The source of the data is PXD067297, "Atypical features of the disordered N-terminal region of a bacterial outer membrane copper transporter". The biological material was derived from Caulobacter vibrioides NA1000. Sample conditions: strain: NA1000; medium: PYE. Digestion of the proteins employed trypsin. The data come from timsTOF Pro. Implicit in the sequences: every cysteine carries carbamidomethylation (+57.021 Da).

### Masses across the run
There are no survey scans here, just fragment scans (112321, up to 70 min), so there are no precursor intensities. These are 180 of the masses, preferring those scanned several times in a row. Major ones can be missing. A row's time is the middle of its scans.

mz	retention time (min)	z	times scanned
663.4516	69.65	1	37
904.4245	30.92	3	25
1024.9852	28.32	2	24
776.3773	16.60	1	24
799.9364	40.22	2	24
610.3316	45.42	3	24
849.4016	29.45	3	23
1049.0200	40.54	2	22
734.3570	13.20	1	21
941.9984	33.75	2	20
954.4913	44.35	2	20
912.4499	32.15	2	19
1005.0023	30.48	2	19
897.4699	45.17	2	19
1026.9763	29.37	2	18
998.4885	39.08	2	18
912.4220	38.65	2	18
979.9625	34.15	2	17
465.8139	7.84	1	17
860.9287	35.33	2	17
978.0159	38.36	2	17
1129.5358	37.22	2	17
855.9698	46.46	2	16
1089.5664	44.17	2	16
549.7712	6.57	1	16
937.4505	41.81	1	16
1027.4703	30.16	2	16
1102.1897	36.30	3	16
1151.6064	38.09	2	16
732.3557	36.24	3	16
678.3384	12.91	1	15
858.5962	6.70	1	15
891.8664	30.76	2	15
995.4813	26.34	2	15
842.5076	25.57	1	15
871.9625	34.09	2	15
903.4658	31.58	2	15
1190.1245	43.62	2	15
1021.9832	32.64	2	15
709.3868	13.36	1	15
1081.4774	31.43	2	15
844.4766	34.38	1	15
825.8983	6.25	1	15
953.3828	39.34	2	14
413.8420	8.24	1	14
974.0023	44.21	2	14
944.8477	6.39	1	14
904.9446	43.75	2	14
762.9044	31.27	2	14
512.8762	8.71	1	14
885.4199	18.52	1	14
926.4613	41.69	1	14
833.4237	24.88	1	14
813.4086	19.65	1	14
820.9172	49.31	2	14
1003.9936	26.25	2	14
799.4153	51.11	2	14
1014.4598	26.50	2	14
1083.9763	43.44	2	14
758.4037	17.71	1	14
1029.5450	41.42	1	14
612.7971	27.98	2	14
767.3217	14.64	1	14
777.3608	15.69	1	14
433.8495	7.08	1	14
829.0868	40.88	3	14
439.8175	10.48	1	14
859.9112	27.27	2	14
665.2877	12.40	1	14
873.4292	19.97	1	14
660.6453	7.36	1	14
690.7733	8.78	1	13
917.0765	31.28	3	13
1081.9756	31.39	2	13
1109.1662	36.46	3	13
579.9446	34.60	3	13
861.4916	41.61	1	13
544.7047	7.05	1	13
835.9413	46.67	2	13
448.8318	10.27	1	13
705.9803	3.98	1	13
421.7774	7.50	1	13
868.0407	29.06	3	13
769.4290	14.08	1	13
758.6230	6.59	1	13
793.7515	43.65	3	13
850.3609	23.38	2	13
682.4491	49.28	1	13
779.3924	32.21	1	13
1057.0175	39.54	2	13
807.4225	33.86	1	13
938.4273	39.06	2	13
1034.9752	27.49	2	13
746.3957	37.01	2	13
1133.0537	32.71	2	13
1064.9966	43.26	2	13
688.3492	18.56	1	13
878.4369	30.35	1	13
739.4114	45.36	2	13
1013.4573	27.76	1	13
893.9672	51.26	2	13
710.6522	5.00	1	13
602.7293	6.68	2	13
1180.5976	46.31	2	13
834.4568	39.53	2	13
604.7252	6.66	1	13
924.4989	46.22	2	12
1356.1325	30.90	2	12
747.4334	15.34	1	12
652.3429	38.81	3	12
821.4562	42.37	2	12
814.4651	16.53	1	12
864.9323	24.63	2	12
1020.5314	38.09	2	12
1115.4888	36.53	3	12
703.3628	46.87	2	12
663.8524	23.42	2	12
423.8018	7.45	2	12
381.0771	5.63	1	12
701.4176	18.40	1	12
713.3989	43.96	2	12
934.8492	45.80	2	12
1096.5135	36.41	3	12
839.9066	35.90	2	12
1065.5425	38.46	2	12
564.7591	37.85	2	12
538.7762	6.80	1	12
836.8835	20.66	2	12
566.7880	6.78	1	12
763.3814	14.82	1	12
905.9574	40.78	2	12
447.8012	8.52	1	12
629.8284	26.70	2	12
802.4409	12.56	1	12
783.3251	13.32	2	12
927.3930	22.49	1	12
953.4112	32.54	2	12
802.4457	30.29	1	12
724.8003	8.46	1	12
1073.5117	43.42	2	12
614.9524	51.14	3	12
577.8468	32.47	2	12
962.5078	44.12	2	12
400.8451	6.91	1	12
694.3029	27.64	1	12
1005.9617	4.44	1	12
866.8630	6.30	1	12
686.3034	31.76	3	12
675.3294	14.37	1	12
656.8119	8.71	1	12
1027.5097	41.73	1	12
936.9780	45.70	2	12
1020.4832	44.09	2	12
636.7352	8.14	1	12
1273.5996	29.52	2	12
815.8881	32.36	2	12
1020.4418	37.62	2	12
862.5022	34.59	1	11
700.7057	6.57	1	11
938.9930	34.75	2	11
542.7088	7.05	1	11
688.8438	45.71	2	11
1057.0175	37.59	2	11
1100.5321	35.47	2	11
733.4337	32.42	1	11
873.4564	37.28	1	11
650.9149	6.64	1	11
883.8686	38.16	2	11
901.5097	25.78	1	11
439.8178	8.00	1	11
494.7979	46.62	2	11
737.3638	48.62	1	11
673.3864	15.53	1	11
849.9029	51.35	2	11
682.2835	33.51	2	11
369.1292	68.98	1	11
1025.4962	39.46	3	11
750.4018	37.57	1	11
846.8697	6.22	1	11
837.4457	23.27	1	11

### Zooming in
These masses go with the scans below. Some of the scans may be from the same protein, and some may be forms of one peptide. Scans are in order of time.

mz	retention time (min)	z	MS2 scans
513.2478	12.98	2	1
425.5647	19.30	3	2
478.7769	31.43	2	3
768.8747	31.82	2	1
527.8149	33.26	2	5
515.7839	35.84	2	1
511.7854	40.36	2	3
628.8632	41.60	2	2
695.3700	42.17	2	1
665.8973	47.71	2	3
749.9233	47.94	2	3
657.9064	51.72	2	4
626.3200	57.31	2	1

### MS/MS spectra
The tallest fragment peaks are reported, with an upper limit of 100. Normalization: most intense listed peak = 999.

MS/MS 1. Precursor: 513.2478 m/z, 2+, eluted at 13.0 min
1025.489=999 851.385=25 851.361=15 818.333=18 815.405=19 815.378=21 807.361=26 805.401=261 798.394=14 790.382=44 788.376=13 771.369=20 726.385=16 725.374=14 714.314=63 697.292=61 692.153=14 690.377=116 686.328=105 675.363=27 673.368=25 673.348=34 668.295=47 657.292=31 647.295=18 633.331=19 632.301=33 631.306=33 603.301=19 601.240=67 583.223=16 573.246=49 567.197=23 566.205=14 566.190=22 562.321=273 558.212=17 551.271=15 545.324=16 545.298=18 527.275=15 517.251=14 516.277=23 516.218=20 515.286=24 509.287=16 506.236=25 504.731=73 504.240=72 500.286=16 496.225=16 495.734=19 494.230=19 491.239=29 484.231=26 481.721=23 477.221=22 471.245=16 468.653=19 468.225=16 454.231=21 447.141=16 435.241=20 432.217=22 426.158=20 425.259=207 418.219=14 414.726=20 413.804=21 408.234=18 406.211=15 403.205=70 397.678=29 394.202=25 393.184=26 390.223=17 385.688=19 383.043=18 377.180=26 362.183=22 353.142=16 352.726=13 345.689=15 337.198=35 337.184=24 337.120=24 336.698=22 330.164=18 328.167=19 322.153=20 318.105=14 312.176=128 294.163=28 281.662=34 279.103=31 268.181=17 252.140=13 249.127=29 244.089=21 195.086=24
Match: GYDQHLHR (prob. 99%)
Annotation:
mz,ion
1025.489,p
562.321,y4
805.401,y6
425.259,y3
312.176,y2
690.377,y5
504.731,p-NH3 2+
504.240,p-H2O 2+
403.205,y6 2+
601.240,b5
714.314,b6
697.292,b6-NH3
673.348,y5-NH3
281.662,y4 2+
294.163,y2-H2O
851.385,b7
394.202,y6-H2O 2+
337.184,y5-NH3 2+
494.230,internal DQHL
545.298,y4-NH3
408.234,y3-NH3
447.141,b4-NH3
583.223,b5-H2O
345.689,y5 2+
318.105,b3-H2O
788.376,y6-NH3

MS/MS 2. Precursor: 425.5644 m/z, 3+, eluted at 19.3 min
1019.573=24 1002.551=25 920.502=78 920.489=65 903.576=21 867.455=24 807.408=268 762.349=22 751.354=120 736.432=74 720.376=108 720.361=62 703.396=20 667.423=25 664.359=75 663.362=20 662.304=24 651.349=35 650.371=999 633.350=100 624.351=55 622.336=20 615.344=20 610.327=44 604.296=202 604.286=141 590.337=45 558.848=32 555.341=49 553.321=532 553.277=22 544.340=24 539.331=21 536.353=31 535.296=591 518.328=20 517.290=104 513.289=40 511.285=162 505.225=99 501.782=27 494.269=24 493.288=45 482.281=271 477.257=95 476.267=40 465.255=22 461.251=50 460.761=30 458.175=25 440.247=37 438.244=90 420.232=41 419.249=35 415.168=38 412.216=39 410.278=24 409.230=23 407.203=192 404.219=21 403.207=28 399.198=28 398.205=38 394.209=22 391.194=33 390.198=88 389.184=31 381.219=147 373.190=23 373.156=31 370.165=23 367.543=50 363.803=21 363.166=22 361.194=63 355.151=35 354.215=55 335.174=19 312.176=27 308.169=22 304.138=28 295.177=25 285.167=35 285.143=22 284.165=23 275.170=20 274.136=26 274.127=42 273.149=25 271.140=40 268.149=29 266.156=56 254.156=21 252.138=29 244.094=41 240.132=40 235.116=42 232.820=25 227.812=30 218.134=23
Match: ASPVLSGGAPGPHK (prob. 99%)
Annotation:
mz,ion
535.296,y5
807.408,y9
511.285,internal PVLSGG
381.219,y3
720.376,y8
438.244,y4
920.489,y10
420.232,y4-H2O
651.349,b8-H2O
268.149,y5 2+
284.165,y2
663.362,y7

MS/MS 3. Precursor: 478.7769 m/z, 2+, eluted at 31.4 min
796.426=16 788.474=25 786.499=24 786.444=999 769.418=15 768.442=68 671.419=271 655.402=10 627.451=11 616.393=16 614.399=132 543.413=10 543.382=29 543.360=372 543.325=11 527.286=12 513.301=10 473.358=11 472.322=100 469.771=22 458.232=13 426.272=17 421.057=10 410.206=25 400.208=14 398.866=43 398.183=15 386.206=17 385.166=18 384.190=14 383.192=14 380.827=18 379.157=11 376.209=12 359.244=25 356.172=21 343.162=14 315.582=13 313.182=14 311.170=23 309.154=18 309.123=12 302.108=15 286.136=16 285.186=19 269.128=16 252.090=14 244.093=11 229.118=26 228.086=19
Match: GIDGAALLAR (prob. 99%)
Annotation:
mz,ion
786.444,y8
543.360,y5
671.419,y7
614.399,y6
472.322,y4
768.442,y8-H2O
229.118,internal ID
359.244,y3
469.771,p-H2O 2+
286.136,b3
769.418,y8-NH3
343.162,b4
244.093,internal DGA

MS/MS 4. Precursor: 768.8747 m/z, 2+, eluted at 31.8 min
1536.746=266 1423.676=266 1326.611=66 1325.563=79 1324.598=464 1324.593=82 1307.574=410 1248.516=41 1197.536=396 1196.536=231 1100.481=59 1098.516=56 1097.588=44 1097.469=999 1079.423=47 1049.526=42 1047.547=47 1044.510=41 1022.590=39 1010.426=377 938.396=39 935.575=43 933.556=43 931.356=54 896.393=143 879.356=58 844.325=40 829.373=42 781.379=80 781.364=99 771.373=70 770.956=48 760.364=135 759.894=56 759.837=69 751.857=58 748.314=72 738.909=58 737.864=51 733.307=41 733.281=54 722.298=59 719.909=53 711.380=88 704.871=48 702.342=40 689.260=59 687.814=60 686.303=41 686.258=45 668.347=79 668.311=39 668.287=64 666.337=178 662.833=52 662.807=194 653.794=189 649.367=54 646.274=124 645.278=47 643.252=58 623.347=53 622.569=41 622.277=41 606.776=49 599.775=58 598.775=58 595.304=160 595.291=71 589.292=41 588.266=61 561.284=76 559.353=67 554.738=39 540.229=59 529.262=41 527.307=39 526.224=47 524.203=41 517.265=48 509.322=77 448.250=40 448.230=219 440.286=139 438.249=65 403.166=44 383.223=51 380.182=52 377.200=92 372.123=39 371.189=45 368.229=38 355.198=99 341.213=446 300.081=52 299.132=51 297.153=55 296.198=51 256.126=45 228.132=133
Match: IVQVSNDDAFAMAR (prob. 99%)
Annotation:
mz,ion
1097.469,y10
341.213,b3
1307.574,y12-NH3
1010.426,y9
1423.676,y13
1536.746,p
1196.536,y11
448.230,y4
662.807,y12 2+
653.794,y12-H2O 2+
666.337,y6
595.304,y5
896.393,y8
440.286,b4
760.364,p-NH3 2+
228.132,internal VQ
781.364,y7
377.200,y3
1324.593,y12
540.229,y10-H2O 2+
598.775,y11 2+
879.356,y8-NH3
623.347,b6-H2O

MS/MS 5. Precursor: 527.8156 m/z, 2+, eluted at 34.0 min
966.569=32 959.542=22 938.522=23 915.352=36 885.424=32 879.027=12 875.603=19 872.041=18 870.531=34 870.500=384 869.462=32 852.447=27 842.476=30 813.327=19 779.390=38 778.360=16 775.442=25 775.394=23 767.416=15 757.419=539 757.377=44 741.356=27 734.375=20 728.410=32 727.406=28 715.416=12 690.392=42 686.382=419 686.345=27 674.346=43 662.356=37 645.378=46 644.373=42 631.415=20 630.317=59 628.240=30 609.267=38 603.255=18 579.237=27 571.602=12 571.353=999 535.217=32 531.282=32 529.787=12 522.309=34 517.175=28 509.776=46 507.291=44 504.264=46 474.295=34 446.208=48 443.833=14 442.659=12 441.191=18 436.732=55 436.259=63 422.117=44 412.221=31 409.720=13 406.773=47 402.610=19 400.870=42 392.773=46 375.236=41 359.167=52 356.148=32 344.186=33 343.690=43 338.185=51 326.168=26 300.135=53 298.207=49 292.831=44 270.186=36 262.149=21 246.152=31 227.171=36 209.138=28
Match: AILADPVLSR (prob. 99%)
Annotation:
mz,ion
571.353,y5
757.419,y7
686.382,y6
870.500,y8
298.207,b3
343.690,y6 2+
375.236,y3
474.295,y4
966.569,y9-NH3
262.149,y2

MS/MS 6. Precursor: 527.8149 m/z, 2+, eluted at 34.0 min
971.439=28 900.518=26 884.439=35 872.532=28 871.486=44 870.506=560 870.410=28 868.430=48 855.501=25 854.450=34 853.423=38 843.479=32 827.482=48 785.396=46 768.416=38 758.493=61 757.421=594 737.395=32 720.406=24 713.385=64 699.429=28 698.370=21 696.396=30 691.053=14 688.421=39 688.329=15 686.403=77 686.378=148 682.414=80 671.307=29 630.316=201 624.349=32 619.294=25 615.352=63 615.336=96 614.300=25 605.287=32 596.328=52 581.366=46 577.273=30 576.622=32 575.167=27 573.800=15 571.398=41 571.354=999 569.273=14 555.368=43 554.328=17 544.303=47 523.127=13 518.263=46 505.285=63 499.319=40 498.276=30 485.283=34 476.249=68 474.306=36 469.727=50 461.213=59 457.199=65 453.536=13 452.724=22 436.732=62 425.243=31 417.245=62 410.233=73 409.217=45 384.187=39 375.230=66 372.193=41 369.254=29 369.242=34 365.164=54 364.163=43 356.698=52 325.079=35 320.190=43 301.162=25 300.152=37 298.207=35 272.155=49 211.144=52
The same precursor as scan 5 and at about the same time. The peaks in common include scan 5's b3, y3, y4, y5, y6, y7 and y8.
Match: AILADPVLSR (prob. 99%)
Annotation:
mz,ion
571.354,y5
757.421,y7
870.506,y8
686.378,y6
375.230,y3
474.306,y4
298.207,b3
369.254,b4
554.328,y5-NH3

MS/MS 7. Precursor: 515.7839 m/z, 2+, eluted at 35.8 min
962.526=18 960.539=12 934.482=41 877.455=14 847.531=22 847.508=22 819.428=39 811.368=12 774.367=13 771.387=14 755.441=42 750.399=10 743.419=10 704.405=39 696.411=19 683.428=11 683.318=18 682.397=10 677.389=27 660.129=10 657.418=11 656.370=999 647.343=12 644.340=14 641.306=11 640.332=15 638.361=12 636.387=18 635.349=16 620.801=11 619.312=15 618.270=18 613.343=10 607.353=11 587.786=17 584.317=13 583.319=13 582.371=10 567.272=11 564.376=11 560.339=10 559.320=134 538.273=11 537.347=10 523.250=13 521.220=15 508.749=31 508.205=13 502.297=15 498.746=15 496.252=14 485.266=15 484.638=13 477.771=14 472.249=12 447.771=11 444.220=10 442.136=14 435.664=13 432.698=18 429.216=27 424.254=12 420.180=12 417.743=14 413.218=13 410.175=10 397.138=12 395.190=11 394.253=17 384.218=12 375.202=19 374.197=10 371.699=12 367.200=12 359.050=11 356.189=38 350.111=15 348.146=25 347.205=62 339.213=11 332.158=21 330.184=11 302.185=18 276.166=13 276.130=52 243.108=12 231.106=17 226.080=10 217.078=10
Match: AGFVPGVLDR (prob. 55%)
Annotation:
mz,ion
656.370,y6
559.320,y5
347.205,a4
276.130,b3
755.441,y7
375.202,b4
502.297,y4
485.266,y4-NH3
472.249,b5
638.361,y6-H2O

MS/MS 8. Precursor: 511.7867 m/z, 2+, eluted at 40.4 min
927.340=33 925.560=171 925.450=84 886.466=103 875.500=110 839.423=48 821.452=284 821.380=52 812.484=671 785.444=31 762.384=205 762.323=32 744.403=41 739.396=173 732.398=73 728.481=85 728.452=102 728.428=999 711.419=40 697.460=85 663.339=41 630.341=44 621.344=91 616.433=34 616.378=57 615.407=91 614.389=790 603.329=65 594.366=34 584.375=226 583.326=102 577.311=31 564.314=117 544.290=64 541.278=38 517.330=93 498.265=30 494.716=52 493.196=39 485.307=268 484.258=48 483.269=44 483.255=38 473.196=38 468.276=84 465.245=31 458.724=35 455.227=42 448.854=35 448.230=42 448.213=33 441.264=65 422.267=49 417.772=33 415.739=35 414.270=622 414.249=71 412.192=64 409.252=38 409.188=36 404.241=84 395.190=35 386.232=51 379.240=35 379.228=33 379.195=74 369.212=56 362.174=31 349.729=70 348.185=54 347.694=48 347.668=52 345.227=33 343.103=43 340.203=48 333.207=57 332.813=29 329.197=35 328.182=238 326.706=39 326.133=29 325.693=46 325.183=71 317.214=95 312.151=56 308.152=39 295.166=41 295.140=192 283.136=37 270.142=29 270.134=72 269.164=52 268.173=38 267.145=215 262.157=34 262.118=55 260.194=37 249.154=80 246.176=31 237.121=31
Match: FFNPIASVK (prob. 99%)
Annotation:
mz,ion
728.428,y7
614.389,y6
267.145,a2
295.140,b2
875.500,y8
517.330,y5
404.241,y4
468.276,internal PIASV
325.183,internal NPI
333.207,y3
369.212,internal PIAS
386.232,y4-H2O
409.188,b3
246.176,y2

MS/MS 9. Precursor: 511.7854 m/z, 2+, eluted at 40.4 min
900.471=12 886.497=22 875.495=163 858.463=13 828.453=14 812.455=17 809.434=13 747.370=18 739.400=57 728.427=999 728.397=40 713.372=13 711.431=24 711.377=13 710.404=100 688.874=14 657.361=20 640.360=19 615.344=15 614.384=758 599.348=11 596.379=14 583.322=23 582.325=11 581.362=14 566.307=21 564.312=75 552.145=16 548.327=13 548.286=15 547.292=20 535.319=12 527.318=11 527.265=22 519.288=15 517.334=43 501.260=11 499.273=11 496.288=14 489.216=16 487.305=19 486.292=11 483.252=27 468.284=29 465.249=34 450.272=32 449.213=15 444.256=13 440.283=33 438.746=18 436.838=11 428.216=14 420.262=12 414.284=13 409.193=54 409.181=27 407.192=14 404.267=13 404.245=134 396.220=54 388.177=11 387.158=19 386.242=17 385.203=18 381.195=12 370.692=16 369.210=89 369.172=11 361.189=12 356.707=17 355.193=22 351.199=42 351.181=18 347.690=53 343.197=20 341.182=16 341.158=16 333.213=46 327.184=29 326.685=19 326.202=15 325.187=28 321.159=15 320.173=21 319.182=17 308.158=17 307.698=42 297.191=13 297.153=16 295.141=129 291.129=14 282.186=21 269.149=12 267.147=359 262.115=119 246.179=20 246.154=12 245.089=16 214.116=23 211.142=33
Same precursor as scan 8 and at about the same time. Recurring here: that scan's b3, y2, y3, y4, y5, y6, y7 and y8.
Match: FFNPIASVK (prob. 99%)
Annotation:
mz,ion
728.427,y7
614.384,y6
267.147,a2
875.495,y8
404.245,y4
295.141,b2
369.210,internal PIAS
396.220,internal NPIA
409.193,b3
333.213,y3
517.334,y5
307.698,y6 2+
211.142,internal PI
325.187,internal NPI
246.179,y2
386.242,y4-H2O
489.216,b4-NH3
596.379,y6-H2O
858.463,b8-H2O
381.195,a3

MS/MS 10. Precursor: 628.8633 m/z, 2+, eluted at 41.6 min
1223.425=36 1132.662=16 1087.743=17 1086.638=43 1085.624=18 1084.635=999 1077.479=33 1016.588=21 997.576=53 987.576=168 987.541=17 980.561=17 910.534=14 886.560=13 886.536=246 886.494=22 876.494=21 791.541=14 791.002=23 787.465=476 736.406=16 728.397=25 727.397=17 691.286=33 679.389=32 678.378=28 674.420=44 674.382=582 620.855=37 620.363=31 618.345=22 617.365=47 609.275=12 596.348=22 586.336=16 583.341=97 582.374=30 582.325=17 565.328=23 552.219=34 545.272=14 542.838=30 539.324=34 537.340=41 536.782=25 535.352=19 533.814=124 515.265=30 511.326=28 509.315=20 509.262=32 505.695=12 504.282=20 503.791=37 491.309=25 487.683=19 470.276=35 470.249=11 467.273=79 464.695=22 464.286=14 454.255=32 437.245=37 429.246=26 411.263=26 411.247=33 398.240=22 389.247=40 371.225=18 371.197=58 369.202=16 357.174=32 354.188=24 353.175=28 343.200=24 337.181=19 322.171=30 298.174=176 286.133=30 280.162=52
Match: ATPTVLGLDITR (prob. 99%)
Annotation:
mz,ion
1084.635,y10
674.382,y6
787.465,y7
886.536,y8
298.174,internal PTV
987.576,y9
533.814,y10-H2O 2+
583.341,b6
371.197,b4
617.365,y5
389.247,y3
620.363,p-NH3 2+
353.175,b4-H2O
565.328,b6-H2O
504.282,y4
371.225,internal TVLG

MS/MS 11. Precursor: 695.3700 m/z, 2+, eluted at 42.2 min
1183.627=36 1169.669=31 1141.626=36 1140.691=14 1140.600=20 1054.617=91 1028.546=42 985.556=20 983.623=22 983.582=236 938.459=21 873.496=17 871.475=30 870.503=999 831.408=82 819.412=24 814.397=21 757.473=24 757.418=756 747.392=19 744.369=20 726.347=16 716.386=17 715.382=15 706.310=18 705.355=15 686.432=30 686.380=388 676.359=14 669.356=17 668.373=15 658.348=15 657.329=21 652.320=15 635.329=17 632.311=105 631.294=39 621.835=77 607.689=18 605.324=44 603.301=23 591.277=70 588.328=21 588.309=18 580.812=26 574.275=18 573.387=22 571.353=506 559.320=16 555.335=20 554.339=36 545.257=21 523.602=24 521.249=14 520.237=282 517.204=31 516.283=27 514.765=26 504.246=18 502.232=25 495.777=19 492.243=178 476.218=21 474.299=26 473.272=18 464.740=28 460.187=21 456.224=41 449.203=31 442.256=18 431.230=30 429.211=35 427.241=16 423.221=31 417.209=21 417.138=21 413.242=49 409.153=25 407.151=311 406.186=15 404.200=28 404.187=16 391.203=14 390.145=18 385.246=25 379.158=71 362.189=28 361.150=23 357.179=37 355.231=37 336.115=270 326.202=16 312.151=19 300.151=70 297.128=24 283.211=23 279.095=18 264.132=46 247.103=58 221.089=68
Relative to scan 5, the neutral mass is about 335.11 Da heavier. The peaks in common include that scan's y4, y5, y6, y7 and y8.
Match: GYDAILADPVLSR (prob. 99%)
Annotation:
mz,ion
870.503,y8
757.418,y7
571.353,y5
686.380,y6
407.151,b4
520.237,b5
336.115,b3
983.582,y9
492.243,a5
1054.617,y10
379.158,a4
300.151,internal DAI
221.089,b2
1169.669,y11
474.299,y4
502.232,b5-H2O
312.151,internal DPV
279.095,internal YD
669.356,y6-NH3
427.241,y8-NH3 2+
658.348,y12-NH3 2+
668.373,y6-H2O

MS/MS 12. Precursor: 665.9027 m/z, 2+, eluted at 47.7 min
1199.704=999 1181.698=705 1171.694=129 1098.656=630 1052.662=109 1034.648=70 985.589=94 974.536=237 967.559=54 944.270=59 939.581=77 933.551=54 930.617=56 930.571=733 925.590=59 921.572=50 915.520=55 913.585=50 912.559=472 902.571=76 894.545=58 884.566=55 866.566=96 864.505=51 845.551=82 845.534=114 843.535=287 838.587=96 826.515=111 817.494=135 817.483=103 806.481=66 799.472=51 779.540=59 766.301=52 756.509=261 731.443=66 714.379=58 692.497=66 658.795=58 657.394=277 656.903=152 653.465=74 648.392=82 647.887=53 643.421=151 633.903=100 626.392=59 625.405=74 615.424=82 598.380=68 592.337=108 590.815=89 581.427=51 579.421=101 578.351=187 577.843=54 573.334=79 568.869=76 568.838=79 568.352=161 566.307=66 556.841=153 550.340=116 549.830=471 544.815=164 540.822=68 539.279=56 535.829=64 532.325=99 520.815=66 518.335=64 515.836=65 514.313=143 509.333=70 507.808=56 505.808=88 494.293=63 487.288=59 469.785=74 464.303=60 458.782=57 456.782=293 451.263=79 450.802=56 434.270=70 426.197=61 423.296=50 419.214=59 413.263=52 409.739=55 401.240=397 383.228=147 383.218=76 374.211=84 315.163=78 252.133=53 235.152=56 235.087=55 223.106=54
Match: not identified

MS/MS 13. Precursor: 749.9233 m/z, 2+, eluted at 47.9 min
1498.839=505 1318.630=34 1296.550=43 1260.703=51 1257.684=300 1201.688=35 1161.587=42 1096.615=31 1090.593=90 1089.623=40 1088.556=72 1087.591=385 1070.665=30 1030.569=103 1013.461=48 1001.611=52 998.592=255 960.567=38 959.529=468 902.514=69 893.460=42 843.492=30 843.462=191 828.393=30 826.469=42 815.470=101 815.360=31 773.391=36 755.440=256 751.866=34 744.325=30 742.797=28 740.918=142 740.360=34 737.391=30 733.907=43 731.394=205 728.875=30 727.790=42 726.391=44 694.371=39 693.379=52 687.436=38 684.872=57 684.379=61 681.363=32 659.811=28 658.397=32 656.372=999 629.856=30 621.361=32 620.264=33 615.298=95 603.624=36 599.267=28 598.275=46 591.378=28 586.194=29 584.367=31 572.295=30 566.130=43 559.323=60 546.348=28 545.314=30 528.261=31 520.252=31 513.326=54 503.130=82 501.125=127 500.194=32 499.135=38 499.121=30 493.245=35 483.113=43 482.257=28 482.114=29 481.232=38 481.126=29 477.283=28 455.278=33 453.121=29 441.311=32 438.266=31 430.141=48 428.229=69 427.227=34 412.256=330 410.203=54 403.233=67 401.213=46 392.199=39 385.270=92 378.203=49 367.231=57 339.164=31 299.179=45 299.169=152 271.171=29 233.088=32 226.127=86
Match: IQGIGAGFVPGVLDR (prob. 99%)
Annotation:
mz,ion
656.372,y6
1498.839,p
959.529,y9
1087.591,y11
412.256,b4
1257.684,y13
755.440,y7
843.462,b9
299.169,b3
740.918,p-H2O 2+
1030.569,y10
902.514,y8
403.233,y3
684.379,y14-H2O 2+
559.323,y5
367.231,internal PGVL
684.872,y14-NH3 2+
693.379,y14 2+
726.391,b8-H2O
1096.615,b12

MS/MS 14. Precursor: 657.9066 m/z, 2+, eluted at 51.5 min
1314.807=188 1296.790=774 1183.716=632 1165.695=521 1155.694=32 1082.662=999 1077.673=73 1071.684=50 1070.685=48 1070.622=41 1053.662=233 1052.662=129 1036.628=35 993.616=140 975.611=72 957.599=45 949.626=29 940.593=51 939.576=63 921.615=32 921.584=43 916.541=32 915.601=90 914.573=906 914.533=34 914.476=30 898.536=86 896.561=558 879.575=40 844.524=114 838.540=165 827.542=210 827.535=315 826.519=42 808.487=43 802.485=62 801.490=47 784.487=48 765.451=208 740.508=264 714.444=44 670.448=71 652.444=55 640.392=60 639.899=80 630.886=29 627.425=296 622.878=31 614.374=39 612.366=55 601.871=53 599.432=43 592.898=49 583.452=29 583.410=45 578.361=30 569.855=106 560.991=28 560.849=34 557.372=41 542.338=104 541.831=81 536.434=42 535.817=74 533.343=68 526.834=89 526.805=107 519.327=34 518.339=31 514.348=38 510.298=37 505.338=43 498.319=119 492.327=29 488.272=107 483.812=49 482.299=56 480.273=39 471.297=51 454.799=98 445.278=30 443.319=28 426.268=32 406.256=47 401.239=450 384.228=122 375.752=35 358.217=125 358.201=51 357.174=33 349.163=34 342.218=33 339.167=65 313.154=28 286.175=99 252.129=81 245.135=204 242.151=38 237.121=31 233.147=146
Match: none found

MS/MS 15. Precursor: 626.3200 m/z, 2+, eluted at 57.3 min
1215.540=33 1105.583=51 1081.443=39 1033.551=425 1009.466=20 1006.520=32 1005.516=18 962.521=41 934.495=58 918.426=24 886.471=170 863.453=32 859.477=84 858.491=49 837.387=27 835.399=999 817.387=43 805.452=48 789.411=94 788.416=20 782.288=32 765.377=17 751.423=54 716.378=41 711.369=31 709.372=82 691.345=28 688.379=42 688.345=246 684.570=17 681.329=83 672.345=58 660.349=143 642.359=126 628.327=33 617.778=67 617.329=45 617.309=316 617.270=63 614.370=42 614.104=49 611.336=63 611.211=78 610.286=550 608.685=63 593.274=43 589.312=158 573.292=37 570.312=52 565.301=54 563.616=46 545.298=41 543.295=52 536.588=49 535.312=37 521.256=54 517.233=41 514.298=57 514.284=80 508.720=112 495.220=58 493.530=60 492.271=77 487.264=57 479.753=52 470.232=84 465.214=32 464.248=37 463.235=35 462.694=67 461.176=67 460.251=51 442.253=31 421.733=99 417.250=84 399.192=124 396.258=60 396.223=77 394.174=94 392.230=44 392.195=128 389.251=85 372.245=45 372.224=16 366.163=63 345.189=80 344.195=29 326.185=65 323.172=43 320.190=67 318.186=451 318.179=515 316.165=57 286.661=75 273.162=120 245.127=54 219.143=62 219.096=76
Match: VAFVPGAPFFAE (prob. 99%)
Annotation:
mz,ion
835.399,y8
610.286,y5
318.179,b3
1033.551,b10
617.309,p-H2O 2+
886.471,b9
392.195,internal PFF
642.359,b7
389.251,a4
417.250,b4
681.329,y6
219.096,y2
366.163,y3
495.220,y4-H2O
316.165,internal APF
514.298,b5
323.172,internal PGAP
817.387,y8-H2O
463.235,internal APFF
344.195,internal FVP

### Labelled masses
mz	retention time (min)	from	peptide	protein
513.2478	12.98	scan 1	GYDQHLHR	Aminotransferase class I family protein (A0A0H3C9C3)
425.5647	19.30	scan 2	ASPVLSGGAPGPHK	cysteine synthase (A0A0H3CE62)
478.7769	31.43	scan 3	GIDGAALLAR	Aminotransferase class I family protein (A0A0H3C9C3)
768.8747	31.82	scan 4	IVQVSNDDAFAMAR	cysteine synthase (A0A0H3CE62)
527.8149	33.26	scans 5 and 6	AILADPVLSR	Aminotransferase class I family protein (A0A0H3C9C3)
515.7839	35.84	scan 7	AGFVPGVLDR (uncertain)	cysteine synthase (A0A0H3CE62), if the peptide is right
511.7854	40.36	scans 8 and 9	FFNPIASVK	cysteine synthase (A0A0H3CE62)
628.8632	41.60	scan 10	ATPTVLGLDITR	Aminotransferase class I family protein (A0A0H3C9C3)
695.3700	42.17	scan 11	GYDAILADPVLSR	Aminotransferase class I family protein (A0A0H3C9C3)
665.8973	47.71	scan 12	unknown	-
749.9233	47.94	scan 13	IQGIGAGFVPGVLDR	cysteine synthase (A0A0H3CE62)
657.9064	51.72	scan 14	unknown	-
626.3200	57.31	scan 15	VAFVPGAPFFAE	Aminotransferase class I family protein (A0A0H3C9C3)

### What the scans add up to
- Scans 1, 3, 5, 6, 10, 11 and 15: 6 peptides of Aminotransferase class I family protein (CCNA_02244, A0A0H3C9C3). These scans cover residues 72-84, 238-249, 313-320, 362-371 and 378-389 of its 425 residues.
- Scans 2, 4, 8, 9 and 13: 4 peptides of cysteine synthase (CCNA_03740, A0A0H3CE62). These scans cover residues 56-64, 226-254 and 260-273 of its 328 residues. Scan 7 may belong here too.